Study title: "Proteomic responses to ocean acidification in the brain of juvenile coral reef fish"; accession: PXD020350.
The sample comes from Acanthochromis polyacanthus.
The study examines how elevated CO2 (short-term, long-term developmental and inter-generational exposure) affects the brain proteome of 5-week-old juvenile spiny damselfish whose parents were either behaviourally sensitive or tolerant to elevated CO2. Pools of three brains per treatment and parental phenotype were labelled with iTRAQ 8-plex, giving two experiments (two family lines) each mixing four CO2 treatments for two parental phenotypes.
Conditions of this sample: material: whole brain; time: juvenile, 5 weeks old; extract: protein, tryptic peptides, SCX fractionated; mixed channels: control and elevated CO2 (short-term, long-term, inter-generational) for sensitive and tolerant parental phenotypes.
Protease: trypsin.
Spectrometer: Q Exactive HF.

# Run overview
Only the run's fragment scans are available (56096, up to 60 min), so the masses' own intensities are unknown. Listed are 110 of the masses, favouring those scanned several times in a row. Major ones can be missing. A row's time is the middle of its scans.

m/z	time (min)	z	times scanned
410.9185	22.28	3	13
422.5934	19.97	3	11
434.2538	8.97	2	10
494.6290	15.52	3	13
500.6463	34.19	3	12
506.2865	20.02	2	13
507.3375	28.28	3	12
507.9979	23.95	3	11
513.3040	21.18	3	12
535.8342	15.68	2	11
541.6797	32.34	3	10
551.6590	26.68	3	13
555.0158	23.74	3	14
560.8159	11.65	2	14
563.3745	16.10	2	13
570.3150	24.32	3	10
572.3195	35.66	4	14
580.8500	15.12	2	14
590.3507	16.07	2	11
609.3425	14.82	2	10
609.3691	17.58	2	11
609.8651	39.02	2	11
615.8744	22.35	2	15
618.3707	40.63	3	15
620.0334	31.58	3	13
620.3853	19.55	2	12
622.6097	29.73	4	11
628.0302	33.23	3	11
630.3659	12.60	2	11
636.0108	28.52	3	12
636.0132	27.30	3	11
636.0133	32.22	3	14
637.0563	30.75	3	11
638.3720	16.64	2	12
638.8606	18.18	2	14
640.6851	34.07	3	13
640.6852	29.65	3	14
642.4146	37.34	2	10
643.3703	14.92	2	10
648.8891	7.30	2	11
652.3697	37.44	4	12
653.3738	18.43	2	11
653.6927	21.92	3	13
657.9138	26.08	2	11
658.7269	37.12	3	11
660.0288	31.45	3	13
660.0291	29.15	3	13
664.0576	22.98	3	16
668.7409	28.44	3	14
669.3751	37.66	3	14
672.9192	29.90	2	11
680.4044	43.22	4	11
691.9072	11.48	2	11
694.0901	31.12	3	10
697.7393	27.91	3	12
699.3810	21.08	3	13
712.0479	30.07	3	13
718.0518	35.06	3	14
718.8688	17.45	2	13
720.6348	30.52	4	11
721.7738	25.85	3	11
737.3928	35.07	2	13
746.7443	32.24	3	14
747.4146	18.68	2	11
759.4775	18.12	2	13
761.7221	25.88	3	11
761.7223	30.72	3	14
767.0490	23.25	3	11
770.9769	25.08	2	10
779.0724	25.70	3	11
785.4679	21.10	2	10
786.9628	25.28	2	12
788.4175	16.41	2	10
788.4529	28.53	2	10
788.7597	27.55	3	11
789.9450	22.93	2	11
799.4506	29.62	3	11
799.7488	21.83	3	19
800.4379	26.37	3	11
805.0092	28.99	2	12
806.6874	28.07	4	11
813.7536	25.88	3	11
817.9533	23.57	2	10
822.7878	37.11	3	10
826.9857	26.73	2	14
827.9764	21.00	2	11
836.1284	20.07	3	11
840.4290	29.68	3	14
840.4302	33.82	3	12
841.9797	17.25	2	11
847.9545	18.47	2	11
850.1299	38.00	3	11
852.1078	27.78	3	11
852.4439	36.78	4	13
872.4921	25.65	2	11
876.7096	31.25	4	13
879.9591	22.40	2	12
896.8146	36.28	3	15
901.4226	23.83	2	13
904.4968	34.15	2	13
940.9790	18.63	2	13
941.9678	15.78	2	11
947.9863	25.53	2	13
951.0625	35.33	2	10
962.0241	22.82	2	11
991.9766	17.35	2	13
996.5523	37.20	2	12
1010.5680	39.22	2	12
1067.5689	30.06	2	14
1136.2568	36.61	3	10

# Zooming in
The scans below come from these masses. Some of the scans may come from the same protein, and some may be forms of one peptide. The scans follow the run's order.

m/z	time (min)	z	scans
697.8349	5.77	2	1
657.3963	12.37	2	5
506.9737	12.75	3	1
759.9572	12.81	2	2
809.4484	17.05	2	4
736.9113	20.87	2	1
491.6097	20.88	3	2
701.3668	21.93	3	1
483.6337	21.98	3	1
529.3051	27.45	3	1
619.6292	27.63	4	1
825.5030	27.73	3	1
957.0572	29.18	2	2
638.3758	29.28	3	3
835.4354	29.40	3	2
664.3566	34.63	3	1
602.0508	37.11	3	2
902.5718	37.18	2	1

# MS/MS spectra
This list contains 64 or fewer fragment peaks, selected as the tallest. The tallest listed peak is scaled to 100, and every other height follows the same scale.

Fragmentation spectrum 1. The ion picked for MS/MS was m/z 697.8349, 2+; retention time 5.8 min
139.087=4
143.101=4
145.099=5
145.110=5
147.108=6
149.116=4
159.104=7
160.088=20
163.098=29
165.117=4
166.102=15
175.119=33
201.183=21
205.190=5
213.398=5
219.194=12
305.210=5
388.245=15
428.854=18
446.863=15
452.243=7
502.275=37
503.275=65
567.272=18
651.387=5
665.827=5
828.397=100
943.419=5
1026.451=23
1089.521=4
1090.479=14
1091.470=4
Ion assignments:
175.119 → y1
502.275 → y4
828.397 → y7
943.419 → y8
452.243 → b1
567.272 → b2
503.275 → b2-64
305.210 → whole tag
Assignment: (itraq8)-M(ox)DPNDQAQR
Assignment confidence: 98%
Other candidates: nothing close
From: Engulfment and cell motility 2 (A0A3Q1H2F9)

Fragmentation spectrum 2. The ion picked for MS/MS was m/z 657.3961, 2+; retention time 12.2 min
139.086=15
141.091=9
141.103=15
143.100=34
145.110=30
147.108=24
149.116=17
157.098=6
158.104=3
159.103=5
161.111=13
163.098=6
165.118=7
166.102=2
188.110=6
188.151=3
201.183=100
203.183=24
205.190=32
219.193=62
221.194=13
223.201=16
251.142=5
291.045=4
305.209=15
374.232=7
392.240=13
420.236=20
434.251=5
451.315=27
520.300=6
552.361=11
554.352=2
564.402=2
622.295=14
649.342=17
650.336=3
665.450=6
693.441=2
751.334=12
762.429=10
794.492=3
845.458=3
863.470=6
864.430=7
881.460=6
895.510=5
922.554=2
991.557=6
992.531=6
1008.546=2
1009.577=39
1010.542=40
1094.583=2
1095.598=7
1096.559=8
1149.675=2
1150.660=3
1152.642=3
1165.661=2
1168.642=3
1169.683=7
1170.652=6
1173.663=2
Ion assignments: none
Assignment: no reliable match

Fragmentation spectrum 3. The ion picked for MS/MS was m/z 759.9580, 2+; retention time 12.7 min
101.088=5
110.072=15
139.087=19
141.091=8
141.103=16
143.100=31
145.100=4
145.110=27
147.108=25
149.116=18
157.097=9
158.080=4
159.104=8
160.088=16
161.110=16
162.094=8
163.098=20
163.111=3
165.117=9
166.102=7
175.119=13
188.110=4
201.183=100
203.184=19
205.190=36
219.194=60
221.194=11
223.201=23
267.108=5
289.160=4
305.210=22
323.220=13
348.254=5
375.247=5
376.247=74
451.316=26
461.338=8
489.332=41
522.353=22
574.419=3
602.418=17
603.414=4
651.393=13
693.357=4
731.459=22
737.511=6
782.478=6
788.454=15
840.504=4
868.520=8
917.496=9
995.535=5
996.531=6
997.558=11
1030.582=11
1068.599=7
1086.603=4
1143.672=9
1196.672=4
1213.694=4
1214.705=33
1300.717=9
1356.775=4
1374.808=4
Ion assignments:
451.316 → y1
522.353 → y2
651.393 → y3
788.454 → y4
917.496 → y5
1030.582 → y6
1143.672 → y7
376.247 → b1
489.332 → b2
602.418 → b3
731.459 → b4
868.520 → b5
997.558 → b6
1068.599 → b7
348.254 → a1
461.338 → a2
574.419 → a3
110.072 → imm H
305.210 → whole tag
Assignment: (itraq8)-AIIEHEAK(itraq8)
Assignment confidence: 99%
Other candidates: nothing close
From: palmitoyl-protein hydrolase (A0A3Q1EQV5)

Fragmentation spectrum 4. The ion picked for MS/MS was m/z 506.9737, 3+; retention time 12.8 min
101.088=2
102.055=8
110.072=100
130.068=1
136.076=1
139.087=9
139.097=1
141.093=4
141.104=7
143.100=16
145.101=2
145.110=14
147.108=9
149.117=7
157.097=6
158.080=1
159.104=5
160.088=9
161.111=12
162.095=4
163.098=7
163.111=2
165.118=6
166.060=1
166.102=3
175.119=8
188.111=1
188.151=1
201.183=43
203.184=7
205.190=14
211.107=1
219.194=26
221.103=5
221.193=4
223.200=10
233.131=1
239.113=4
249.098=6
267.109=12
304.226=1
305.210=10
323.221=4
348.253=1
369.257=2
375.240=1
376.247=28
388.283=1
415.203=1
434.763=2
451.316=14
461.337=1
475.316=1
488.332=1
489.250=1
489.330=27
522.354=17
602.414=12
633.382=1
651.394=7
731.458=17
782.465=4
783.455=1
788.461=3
Same neutral mass as scan 3, in a different charge state and at about the same time. Recurring here: that scan's b1, b2, b3, b4, y1, y2, y3 and y4.
Ion assignments:
451.316 → y1
522.354 → y2
651.394 → y3
788.461 → y4
376.247 → b1
489.330 → b2
602.414 → b3
731.458 → b4
434.763 → b5(2+)
633.382 → y3-18
348.253 → a1
461.337 → a2
239.113 → internal EH-28
249.098 → internal EH-18
267.109 → internal EH
102.055 → imm E
110.072 → imm H
305.210 → whole tag
Assignment: (itraq8)-AIIEHEAK(itraq8)
Assignment confidence: 99%
Other candidates: nothing close
From: palmitoyl-protein hydrolase (A0A3Q1EQV5)

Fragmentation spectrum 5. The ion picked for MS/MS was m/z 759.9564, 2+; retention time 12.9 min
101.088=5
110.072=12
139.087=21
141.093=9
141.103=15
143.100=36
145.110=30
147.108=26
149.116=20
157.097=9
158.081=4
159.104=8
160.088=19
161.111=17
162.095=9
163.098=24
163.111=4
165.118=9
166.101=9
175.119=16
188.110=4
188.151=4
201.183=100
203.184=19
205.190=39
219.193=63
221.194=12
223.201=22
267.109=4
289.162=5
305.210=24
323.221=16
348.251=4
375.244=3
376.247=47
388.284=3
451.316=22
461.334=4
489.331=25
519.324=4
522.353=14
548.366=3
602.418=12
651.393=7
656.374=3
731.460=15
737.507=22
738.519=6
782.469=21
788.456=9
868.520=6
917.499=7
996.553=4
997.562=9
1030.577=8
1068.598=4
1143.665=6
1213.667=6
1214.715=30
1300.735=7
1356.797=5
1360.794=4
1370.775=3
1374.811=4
The same neutral mass as scan 4, at another charge and at about the same time. The peaks in common include that scan's b1, b2, b3, b4, y1, y2, y3 and y4.
Ion assignments:
451.316 → y1
522.353 → y2
651.393 → y3
788.456 → y4
917.499 → y5
1030.577 → y6
1143.665 → y7
376.247 → b1
489.331 → b2
602.418 → b3
731.460 → b4
868.520 → b5
997.562 → b6
1068.598 → b7
348.251 → a1
461.334 → a2
110.072 → imm H
305.210 → whole tag
Assignment: (itraq8)-AIIEHEAK(itraq8)
Assignment confidence: 99%
Other candidates: nothing close
From: palmitoyl-protein hydrolase (A0A3Q1EQV5)

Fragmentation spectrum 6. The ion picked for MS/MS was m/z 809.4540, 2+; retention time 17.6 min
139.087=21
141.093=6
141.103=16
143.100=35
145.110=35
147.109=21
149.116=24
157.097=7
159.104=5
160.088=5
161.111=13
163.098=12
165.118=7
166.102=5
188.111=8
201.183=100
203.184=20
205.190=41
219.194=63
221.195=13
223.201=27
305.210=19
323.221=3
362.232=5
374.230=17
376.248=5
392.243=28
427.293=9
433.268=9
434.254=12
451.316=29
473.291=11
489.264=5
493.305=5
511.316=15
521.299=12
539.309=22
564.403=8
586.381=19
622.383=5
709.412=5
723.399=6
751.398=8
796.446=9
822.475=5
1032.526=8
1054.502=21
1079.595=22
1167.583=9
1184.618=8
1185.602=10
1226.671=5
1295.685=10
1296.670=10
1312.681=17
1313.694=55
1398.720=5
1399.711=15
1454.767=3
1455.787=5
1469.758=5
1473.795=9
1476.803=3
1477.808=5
Ion assignments:
451.316 → y1
622.383 → y3
709.412 → y4
796.446 → y5
1079.595 → y8
1226.671 → y9
392.243 → b1
539.309 → b2
723.399 → b4
822.475 → b5
1167.583 → b9
521.299 → b2-18
511.316 → a2
305.210 → whole tag
Assignment: (itraq8)-SFPSVSSGNK(itraq8)
Assignment confidence: 99%
Other candidates: nothing close
From: palmitoyl-protein hydrolase (A0A3Q1EQV5)

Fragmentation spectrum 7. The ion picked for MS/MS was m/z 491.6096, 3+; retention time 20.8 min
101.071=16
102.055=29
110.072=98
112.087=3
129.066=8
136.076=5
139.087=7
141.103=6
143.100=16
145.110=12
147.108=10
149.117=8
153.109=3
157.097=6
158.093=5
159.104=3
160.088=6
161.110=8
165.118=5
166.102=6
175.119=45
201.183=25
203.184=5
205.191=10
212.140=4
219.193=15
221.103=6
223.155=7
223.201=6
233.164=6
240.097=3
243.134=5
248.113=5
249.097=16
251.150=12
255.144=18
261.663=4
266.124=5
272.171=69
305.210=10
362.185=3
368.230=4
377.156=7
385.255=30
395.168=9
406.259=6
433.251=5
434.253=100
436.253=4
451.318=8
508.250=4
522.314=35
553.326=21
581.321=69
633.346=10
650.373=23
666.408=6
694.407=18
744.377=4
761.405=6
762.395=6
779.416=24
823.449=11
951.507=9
Ion assignments:
175.119 → y1
272.171 → y2
385.255 → y3
522.314 → y4
261.663 → y4(2+)
650.373 → y5
779.416 → y6
434.253 → b1
581.321 → b2
694.407 → b3
823.449 → b4
951.507 → b5
158.093 → y1-17
255.144 → y2-17
368.230 → y3-17
633.346 → y5-17
761.405 → y6-18
762.395 → y6-17
406.259 → a1
553.326 → a2
666.408 → a3
223.155 → internal HL-28
243.134 → internal IE
251.150 → internal HL
266.124 → internal QH
377.156 → internal EQH-18
395.168 → internal EQH
508.250 → internal IEQH
101.071 → imm Q
102.055 → imm E
110.072 → imm H
112.087 → imm R-17
305.210 → whole tag
Assignment: (itraq8)-EFIEQHLPR
Assignment confidence: 99%
Other candidates: nothing close
From: palmitoyl-protein hydrolase (A0A3Q1EQV5)

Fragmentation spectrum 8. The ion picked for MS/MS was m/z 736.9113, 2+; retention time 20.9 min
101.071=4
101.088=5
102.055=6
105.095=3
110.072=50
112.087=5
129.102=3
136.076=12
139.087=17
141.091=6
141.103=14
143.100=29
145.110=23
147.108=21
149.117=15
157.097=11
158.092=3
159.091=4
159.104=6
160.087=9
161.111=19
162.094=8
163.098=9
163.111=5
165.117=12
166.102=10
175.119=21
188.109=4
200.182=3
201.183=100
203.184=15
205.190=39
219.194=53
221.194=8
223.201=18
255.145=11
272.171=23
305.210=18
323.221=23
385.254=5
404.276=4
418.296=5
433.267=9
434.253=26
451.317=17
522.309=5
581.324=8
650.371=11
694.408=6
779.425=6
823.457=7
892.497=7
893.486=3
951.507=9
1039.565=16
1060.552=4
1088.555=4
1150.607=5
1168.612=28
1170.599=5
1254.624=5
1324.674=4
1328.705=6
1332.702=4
The same neutral mass as scan 7, in a different charge state and at about the same time. Recurring here: that scan's b4, b5, y1, y2, y3, y4, y5 and y6.
Ion assignments:
175.119 → y1
272.171 → y2
385.254 → y3
522.309 → y4
650.371 → y5
779.425 → y6
892.497 → y7
1039.565 → y8
434.253 → b1
581.324 → b2
694.408 → b3
823.457 → b4
951.507 → b5
1088.555 → b6
158.092 → y1-17
255.145 → y2-17
101.071 → imm Q
102.055 → imm E
110.072 → imm H
112.087 → imm R-17
305.210 → whole tag
Assignment: (itraq8)-EFIEQHLPR
Assignment confidence: 99%
Other candidates: nothing close
From: palmitoyl-protein hydrolase (A0A3Q1EQV5)

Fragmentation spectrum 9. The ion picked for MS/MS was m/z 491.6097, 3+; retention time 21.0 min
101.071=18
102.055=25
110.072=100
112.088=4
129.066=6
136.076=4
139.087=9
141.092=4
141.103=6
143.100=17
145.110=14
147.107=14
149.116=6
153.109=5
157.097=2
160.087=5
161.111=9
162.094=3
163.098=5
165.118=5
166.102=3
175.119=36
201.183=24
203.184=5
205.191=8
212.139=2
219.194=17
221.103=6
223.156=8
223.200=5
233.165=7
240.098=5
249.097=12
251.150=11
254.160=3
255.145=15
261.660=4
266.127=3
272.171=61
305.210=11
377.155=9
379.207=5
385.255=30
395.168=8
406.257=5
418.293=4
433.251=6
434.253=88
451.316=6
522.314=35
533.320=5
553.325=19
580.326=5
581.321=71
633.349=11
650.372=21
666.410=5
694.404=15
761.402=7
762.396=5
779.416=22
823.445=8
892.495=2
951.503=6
Same precursor as scan 7 and at about the same time. Shared peaks include scan 7's b5, y1, y2, y3, y4, y4(2+), y5 and y6.
Ion assignments:
175.119 → y1
272.171 → y2
385.255 → y3
522.314 → y4
261.660 → y4(2+)
650.372 → y5
779.416 → y6
892.495 → y7
434.253 → b1
581.321 → b2
694.404 → b3
823.445 → b4
951.503 → b5
254.160 → y2-18
255.145 → y2-17
633.349 → y5-17
761.402 → y6-18
762.396 → y6-17
406.257 → a1
553.325 → a2
666.410 → a3
223.156 → internal HL-28
251.150 → internal HL
266.127 → internal QH
377.155 → internal EQH-18
379.207 → internal QHL
395.168 → internal EQH
101.071 → imm Q
102.055 → imm E
110.072 → imm H
112.088 → imm R-17
305.210 → whole tag
Assignment: (itraq8)-EFIEQHLPR
Assignment confidence: 99%
Other candidates: nothing close
From: palmitoyl-protein hydrolase (A0A3Q1EQV5)

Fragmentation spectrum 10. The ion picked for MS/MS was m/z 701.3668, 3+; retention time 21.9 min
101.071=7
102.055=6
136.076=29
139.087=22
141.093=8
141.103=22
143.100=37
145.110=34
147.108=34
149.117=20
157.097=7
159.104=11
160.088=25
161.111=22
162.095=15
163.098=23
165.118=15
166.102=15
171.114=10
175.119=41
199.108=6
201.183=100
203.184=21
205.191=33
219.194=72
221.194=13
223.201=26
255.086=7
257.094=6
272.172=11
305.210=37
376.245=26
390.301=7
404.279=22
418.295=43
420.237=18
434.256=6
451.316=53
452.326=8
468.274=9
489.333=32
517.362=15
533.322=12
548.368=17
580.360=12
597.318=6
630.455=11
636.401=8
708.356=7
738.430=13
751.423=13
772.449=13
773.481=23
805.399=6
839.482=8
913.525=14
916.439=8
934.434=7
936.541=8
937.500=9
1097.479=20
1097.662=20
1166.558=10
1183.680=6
Ion assignments:
451.316 → y1
580.360 → y2
738.430 → y4
839.482 → y5
420.237 → y5(2+)
936.541 → y6
418.295 → b1
489.333 → b2
636.401 → b3
751.423 → b4
937.500 → b6
1166.558 → b8
390.301 → a1
102.055 → imm E
305.210 → whole tag
Assignment: (itraq8)-IAFDGENDPTGTEK(itraq8)
Assignment confidence: 99%
Other candidates: nothing close
From: Engulfment and cell motility 2 (A0A3Q1H2F9)

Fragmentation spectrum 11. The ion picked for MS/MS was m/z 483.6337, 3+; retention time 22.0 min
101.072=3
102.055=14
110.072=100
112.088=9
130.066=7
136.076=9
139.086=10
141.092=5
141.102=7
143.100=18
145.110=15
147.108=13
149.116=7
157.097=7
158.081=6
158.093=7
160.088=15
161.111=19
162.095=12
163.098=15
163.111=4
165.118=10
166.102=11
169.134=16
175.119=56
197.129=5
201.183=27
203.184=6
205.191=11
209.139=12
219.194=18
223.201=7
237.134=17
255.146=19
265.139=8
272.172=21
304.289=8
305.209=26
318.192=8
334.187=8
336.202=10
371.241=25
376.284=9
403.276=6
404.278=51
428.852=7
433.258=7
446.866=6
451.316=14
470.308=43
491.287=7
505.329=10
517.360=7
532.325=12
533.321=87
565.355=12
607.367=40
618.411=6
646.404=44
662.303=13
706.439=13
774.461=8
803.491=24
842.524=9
Ion assignments:
175.119 → y1
272.172 → y2
371.241 → y3
470.308 → y4
607.367 → y5
706.439 → y6
803.491 → y7
404.278 → b1
533.321 → b2
646.404 → b3
842.524 → b5
158.093 → y1-17
255.146 → y2-17
376.284 → a1
505.329 → a2
618.411 → a3
169.134 → internal PV-28
197.129 → internal PV
209.139 → internal VH-28
237.134 → internal VH
334.187 → internal PVH
336.202 → internal VHV
433.258 → internal PVHV
532.325 → internal PVHVV
102.055 → imm E
110.072 → imm H
112.088 → imm R-17
Assignment: (itraq8)-VEIPVHVVPR
Assignment confidence: 99%
Other candidates: nothing close
From: BRCA1/BRCA2-containing complex, subunit 3 (A0A3Q1FNU6)

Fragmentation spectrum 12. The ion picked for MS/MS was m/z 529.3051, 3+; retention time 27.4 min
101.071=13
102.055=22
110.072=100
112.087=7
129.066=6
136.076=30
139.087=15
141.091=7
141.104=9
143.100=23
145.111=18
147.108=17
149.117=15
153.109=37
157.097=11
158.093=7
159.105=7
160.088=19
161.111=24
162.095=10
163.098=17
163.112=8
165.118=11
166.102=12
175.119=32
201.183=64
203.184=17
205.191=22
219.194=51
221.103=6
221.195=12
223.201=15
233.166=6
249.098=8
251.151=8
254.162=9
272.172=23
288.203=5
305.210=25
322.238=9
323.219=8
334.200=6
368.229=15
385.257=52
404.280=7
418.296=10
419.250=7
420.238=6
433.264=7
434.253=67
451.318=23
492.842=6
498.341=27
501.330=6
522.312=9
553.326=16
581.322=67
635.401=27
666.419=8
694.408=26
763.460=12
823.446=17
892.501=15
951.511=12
Relative to scan 8, the neutral mass is about 113.09 Da heavier. Shared peaks include that scan's b1, b2, b3, b4 and b5. Shifted by that mass: that scan's y1 to 288.203 (y2 here), y2 to 385.257 (y3 here), y3 to 498.341 (y4 here), y4 to 635.401 (y5 here), y5 to 763.460 (y6 here).
Ion assignments:
288.203 → y2
385.257 → y3
498.341 → y4
635.401 → y5
763.460 → y6
892.501 → y7
434.253 → b1
581.322 → b2
694.408 → b3
823.446 → b4
951.511 → b5
368.229 → y3-17
553.326 → a2
666.419 → a3
101.071 → imm Q
102.055 → imm E
110.072 → imm H
112.087 → imm R-17
305.210 → whole tag
Assignment: (itraq8)-EFIEQHLPRI
Assignment confidence: 99%
Other candidates: nothing close
From: palmitoyl-protein hydrolase (A0A3Q1EQV5)

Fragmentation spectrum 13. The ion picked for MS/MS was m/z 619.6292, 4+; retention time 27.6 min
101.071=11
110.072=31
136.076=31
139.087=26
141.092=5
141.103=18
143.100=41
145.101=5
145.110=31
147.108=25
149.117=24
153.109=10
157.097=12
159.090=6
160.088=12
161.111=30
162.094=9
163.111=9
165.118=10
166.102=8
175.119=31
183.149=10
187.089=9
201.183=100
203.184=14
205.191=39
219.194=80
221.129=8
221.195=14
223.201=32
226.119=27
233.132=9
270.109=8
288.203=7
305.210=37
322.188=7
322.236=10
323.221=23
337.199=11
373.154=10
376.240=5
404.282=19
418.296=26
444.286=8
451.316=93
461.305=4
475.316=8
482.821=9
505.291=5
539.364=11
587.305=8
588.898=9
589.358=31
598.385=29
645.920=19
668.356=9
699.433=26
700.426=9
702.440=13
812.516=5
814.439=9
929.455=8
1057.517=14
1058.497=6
Ion assignments:
451.316 → y1
598.385 → y2
699.433 → y3
812.516 → y4
418.296 → b1
482.821 → b3(2+)
539.364 → b4(2+)
588.898 → b5(2+)
645.920 → b6(2+)
101.071 → imm Q
305.210 → whole tag
Assignment: (itraq8)-LK(itraq8)NIVNPQM(ox)ITFK(itraq8) at M+1
Assignment confidence: 95%
Other candidates: nothing close
From: palmitoyl-protein hydrolase (A0A3Q1EQV5)

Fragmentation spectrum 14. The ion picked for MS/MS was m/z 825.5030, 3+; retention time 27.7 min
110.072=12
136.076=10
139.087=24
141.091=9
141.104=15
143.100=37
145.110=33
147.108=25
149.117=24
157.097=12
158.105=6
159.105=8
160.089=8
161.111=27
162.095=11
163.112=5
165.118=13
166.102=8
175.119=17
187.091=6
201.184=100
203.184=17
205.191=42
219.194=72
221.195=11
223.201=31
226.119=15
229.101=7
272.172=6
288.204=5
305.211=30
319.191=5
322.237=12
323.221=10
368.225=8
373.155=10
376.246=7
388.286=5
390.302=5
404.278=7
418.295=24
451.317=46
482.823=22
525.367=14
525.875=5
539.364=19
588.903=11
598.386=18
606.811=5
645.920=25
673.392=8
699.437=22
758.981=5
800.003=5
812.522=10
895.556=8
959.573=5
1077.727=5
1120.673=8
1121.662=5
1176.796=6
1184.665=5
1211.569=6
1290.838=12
Ion assignments:
451.317 → y1
598.386 → y2
699.437 → y3
812.522 → y4
959.573 → y5
1184.665 → y7
418.295 → b1
482.823 → b3(2+)
1077.727 → b4
539.364 → b4(2+)
1176.796 → b5
588.903 → b5(2+)
1290.838 → b6
645.920 → b6(2+)
895.556 → y5-64
1120.673 → y7-64
390.302 → a1
373.155 → internal PQM(ox)
305.211 → whole tag
Assignment: (itraq8)-LK(itraq8)NIVNPQM(ox)ITFK(itraq8)
Assignment confidence: 99%
Other candidates: nothing close
From: palmitoyl-protein hydrolase (A0A3Q1EQV5)

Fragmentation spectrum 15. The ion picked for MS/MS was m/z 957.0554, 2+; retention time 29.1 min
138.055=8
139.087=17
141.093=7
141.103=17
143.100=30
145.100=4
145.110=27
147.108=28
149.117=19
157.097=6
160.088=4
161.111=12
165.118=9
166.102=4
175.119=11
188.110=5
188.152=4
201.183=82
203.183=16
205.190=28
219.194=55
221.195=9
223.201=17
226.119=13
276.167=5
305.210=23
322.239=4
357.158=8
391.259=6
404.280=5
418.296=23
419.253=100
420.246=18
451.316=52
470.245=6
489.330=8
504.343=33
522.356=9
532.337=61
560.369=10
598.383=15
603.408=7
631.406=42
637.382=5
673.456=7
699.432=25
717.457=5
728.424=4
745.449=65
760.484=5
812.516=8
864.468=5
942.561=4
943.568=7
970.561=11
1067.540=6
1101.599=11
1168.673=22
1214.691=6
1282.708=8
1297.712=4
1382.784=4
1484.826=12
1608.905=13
Compared with scan 14, the neutral mass is about 561.39 Da lighter. Recurring here: that scan's y1, y2, y3 and y4.
Ion assignments:
451.316 → y1
598.383 → y2
699.432 → y3
812.516 → y4
1168.673 → y7
1282.708 → y8
419.253 → b1
532.337 → b2
631.406 → b3
745.449 → b4
970.561 → b6
1101.599 → b7
1214.691 → b8
728.424 → b4-17
1297.712 → b9-18
391.259 → a1
504.343 → a2
603.408 → a3
717.457 → a4
942.561 → a6
226.119 → internal PQ
357.158 → internal PQM
470.245 → internal PQMI
305.210 → whole tag
Assignment: (itraq8)-NIVNPQMITFK(itraq8)
Assignment confidence: 99%
Other candidates: nothing close
From: palmitoyl-protein hydrolase (A0A3Q1EQV5)

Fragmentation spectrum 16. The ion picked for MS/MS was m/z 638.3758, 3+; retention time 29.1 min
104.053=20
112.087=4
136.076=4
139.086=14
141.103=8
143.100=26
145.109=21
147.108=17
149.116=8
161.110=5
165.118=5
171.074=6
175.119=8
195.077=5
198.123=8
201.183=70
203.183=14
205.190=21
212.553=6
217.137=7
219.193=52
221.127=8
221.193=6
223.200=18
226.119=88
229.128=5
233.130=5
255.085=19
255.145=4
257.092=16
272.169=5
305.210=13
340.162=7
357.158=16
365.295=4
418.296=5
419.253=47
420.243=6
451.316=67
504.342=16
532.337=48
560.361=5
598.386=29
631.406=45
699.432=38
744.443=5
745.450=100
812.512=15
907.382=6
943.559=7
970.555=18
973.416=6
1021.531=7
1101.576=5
Same neutral mass as scan 15, at another charge and at about the same time. Recurring here: that scan's b2, b3, b4, b6, y1, y2, y3 and y4.
Ion assignments:
451.316 → y1
598.386 → y2
699.432 → y3
812.512 → y4
943.559 → y5
419.253 → b1
532.337 → b2
631.406 → b3
745.450 → b4
970.555 → b6
504.342 → a2
198.123 → internal PQ-28
226.119 → internal PQ
340.162 → internal NPQ
357.158 → internal PQM
104.053 → imm M
305.210 → whole tag
Assignment: (itraq8)-NIVNPQMITFK(itraq8)
Assignment confidence: 99%
Other candidates: nothing close
From: palmitoyl-protein hydrolase (A0A3Q1EQV5)

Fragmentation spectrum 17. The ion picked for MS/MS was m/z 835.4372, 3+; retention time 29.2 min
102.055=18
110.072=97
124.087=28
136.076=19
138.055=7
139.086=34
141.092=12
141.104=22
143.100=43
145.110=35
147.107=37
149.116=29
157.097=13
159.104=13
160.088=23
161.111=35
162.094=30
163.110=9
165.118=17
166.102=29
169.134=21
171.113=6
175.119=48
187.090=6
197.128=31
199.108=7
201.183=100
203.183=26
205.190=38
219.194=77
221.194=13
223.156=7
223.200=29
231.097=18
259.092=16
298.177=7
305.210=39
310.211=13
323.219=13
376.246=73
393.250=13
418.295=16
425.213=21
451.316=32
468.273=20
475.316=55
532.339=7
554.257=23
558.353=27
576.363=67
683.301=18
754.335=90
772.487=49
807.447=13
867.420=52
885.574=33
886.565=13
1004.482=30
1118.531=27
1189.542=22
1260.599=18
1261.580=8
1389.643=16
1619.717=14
Ion assignments:
175.119 → y1
425.213 → y3
554.257 → y4
683.301 → y5
754.335 → y6
867.420 → y7
1004.482 → y8
1118.531 → y9
1189.542 → y10
1260.599 → y11
1389.643 → y12
1619.717 → y14
376.246 → b1
475.316 → b2
576.363 → b3
772.487 → b5
885.574 → b6
558.353 → b3-18
169.134 → internal PV-28
171.113 → internal TP-28
197.128 → internal PV
199.108 → internal TP
231.097 → internal TE
259.092 → internal EE
298.177 → internal VTP
310.211 → internal PVL
102.055 → imm E
110.072 → imm H
136.076 → imm Y
Assignment: (itraq8)-AVTPVLTEEAANHIAEEYSR
Assignment confidence: 99%
Other candidates: nothing close
From: DNA replication licensing factor MCM3 (A0A3Q1EK60)

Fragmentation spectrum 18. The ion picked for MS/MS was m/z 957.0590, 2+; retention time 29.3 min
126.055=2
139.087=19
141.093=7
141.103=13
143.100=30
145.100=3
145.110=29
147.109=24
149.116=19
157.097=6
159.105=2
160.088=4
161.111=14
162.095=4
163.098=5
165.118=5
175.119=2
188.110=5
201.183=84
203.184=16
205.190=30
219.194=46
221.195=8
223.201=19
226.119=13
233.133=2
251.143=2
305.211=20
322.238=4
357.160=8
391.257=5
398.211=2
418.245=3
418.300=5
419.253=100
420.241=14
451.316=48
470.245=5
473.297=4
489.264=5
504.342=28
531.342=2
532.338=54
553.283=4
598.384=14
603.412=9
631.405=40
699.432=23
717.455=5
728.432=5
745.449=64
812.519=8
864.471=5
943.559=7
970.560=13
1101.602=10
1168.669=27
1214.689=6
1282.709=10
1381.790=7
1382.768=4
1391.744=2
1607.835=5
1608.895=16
The same neutral mass as scan 16, at another charge and at about the same time. The peaks in common include scan 16's b3, b4, b6, y1, y2, y3, y4 and y5.
Ion assignments:
451.316 → y1
598.384 → y2
699.432 → y3
812.519 → y4
943.559 → y5
1168.669 → y7
1282.709 → y8
1381.790 → y9
419.253 → b1
532.338 → b2
631.405 → b3
745.449 → b4
970.560 → b6
1101.602 → b7
1214.689 → b8
728.432 → b4-17
391.257 → a1
504.342 → a2
603.412 → a3
717.455 → a4
226.119 → internal PQ
357.160 → internal PQM
470.245 → internal PQMI
305.211 → whole tag
Assignment: (itraq8)-NIVNPQMITFK(itraq8)
Assignment confidence: 99%
Other candidates: nothing close
From: palmitoyl-protein hydrolase (A0A3Q1EQV5)

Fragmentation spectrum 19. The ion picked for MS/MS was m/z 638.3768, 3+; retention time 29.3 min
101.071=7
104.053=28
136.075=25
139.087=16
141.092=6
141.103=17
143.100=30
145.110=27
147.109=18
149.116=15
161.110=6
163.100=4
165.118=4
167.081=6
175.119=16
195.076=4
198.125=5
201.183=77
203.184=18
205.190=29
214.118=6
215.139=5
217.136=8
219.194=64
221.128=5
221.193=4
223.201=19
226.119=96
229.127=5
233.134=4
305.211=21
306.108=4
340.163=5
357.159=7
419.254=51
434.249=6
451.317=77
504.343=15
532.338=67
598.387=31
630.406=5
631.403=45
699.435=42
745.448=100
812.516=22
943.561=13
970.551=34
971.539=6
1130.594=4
The same precursor as scan 16 and at about the same time. Shared peaks include scan 16's b3, b4, b6, y1, y2, y3, y4 and y5.
Ion assignments:
451.317 → y1
598.387 → y2
699.435 → y3
812.516 → y4
943.561 → y5
419.254 → b1
532.338 → b2
631.403 → b3
745.448 → b4
970.551 → b6
504.343 → a2
198.125 → internal PQ-28
214.118 → internal VN
215.139 → internal IT
226.119 → internal PQ
340.163 → internal NPQ
357.159 → internal PQM
101.071 → imm Q
104.053 → imm M
305.211 → whole tag
Assignment: (itraq8)-NIVNPQMITFK(itraq8)
Assignment confidence: 99%
Other candidates: nothing close
From: palmitoyl-protein hydrolase (A0A3Q1EQV5)

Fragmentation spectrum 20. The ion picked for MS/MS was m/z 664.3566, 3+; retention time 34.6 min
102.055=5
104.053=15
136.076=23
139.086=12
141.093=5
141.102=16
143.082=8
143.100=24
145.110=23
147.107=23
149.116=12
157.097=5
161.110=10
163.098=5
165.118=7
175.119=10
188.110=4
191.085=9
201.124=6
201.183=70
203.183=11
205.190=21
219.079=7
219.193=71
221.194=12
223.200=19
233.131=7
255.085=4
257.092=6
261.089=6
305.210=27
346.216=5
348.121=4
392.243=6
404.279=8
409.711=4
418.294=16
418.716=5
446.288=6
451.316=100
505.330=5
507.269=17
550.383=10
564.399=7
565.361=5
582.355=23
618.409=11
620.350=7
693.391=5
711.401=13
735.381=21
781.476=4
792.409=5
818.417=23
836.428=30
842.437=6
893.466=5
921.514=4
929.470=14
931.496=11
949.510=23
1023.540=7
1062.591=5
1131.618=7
Ion assignments:
451.316 → y1
582.355 → y2
711.401 → y3
842.437 → y4
929.470 → y5
392.243 → b1
507.269 → b2
620.350 → b3
735.381 → b4
836.428 → b5
949.510 → b6
1062.591 → b7
693.391 → y3-18
818.417 → b5-18
931.496 → b6-18
1131.618 → b8-18
921.514 → a6
348.121 → internal SME
102.055 → imm E
104.053 → imm M
305.210 → whole tag
Assignment: (itraq8)-SDLDTLISMEMK(itraq8)
Assignment confidence: 99%
Other candidates: nothing close
From: Engulfment and cell motility 2 (A0A3Q1H2F9)

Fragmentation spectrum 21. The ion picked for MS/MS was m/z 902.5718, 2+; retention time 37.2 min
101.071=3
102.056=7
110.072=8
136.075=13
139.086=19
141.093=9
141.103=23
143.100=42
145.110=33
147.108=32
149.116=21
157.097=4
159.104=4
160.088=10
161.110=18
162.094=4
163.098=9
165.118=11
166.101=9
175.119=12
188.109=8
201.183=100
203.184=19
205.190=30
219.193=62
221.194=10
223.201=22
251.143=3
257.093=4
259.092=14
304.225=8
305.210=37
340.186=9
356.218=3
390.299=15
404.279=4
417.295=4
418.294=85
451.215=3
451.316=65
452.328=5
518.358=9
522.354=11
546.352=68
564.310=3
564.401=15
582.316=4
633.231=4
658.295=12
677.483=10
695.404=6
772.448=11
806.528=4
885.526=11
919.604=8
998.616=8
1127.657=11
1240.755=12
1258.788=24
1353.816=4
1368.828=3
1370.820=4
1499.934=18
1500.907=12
Ion assignments:
451.316 → y1
564.401 → y2
677.483 → y3
806.528 → y4
919.604 → y5
1258.788 → y8
418.294 → b1
546.352 → b2
772.448 → b4
885.526 → b5
998.616 → b6
1127.657 → b7
1240.755 → b8
1353.816 → b9
1368.828 → y9-18
390.299 → a1
518.358 → a2
340.186 → internal PEI
356.218 → internal EIL
101.071 → imm Q
102.056 → imm E
305.210 → whole tag
Assignment: (itraq8)-IQPEILELIK(itraq8)
Assignment confidence: 99%
Other candidates: nothing close
From: Engulfment and cell motility 2 (A0A3Q1H2F9)

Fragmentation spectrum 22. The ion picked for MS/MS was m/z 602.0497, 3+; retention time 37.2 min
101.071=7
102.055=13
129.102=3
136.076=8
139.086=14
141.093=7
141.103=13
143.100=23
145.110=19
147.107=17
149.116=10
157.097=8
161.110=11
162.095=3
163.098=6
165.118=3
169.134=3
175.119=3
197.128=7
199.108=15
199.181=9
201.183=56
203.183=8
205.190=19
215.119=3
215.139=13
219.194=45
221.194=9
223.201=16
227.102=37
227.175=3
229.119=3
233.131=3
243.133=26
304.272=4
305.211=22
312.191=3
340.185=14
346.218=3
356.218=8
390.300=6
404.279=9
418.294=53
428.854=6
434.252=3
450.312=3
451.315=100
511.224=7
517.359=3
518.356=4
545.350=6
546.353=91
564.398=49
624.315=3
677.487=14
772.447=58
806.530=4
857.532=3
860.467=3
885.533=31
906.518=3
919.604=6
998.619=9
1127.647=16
Same neutral mass as scan 21, at another charge and at about the same time. The peaks in common include scan 21's b5, b6, b7, y1, y2, y3, y4 and y5.
Ion assignments:
451.315 → y1
564.398 → y2
677.487 → y3
806.530 → y4
919.604 → y5
418.294 → b1
546.353 → b2
772.447 → b4
885.533 → b5
998.619 → b6
1127.647 → b7
390.300 → a1
518.356 → a2
857.532 → a5
199.108 → internal PE-28
199.181 → internal IL-28
215.139 → internal EI-28
227.102 → internal PE
227.175 → internal IL
243.133 → internal EI
340.185 → internal PEI
356.218 → internal EIL
101.071 → imm Q
102.055 → imm E
305.211 → whole tag
Assignment: (itraq8)-IQPEILELIK(itraq8)
Assignment confidence: 99%
Other candidates: nothing close
From: Engulfment and cell motility 2 (A0A3Q1H2F9)

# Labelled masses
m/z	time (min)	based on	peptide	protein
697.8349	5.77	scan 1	(itraq8)-M(ox)DPNDQAQR	Engulfment and cell motility 2 (A0A3Q1H2F9)
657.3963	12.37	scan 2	unassigned	-
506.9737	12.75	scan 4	(itraq8)-AIIEHEAK(itraq8)	palmitoyl-protein hydrolase (A0A3Q1EQV5)
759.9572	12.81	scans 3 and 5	(itraq8)-AIIEHEAK(itraq8)	palmitoyl-protein hydrolase (A0A3Q1EQV5)
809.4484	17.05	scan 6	(itraq8)-SFPSVSSGNK(itraq8)	palmitoyl-protein hydrolase (A0A3Q1EQV5)
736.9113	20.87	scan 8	(itraq8)-EFIEQHLPR	palmitoyl-protein hydrolase (A0A3Q1EQV5)
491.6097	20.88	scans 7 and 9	(itraq8)-EFIEQHLPR	palmitoyl-protein hydrolase (A0A3Q1EQV5)
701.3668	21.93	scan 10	(itraq8)-IAFDGENDPTGTEK(itraq8)	Engulfment and cell motility 2 (A0A3Q1H2F9)
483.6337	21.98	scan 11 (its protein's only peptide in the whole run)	(itraq8)-VEIPVHVVPR	BRCA1/BRCA2-containing complex, subunit 3 (A0A3Q1FNU6) (rests on one peptide)
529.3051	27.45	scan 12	(itraq8)-EFIEQHLPRI	palmitoyl-protein hydrolase (A0A3Q1EQV5)
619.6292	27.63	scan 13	(itraq8)-LK(itraq8)NIVNPQM(ox)ITFK(itraq8) at M+1	palmitoyl-protein hydrolase (A0A3Q1EQV5)
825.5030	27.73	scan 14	(itraq8)-LK(itraq8)NIVNPQM(ox)ITFK(itraq8)	palmitoyl-protein hydrolase (A0A3Q1EQV5)
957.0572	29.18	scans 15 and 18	(itraq8)-NIVNPQMITFK(itraq8)	palmitoyl-protein hydrolase (A0A3Q1EQV5)
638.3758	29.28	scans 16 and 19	(itraq8)-NIVNPQMITFK(itraq8)	palmitoyl-protein hydrolase (A0A3Q1EQV5)
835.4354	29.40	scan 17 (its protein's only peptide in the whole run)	(itraq8)-AVTPVLTEEAANHIAEEYSR	DNA replication licensing factor MCM3 (A0A3Q1EK60) (rests on one peptide)
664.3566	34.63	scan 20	(itraq8)-SDLDTLISMEMK(itraq8)	Engulfment and cell motility 2 (A0A3Q1H2F9)
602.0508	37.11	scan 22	(itraq8)-IQPEILELIK(itraq8)	Engulfment and cell motility 2 (A0A3Q1H2F9)
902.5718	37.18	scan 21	(itraq8)-IQPEILELIK(itraq8)	Engulfment and cell motility 2 (A0A3Q1H2F9)

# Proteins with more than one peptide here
- Scans 1, 10, 20, 21 and 22: 4 peptides of Engulfment and cell motility 2 (A0A3Q1H2F9). These scans cover residues 311-319, 328-341, 534-543 and 678-689 of its 721 residues.
- Scans 3, 4, 5, 6, 7, 8, 9, 12, 13, 14, 15, 16, 18 and 19: 6 peptides of palmitoyl-protein hydrolase (A0A3Q1EQV5). These scans cover residues 101-108, 154-163, 190-202 and 221-230 of its 230 residues.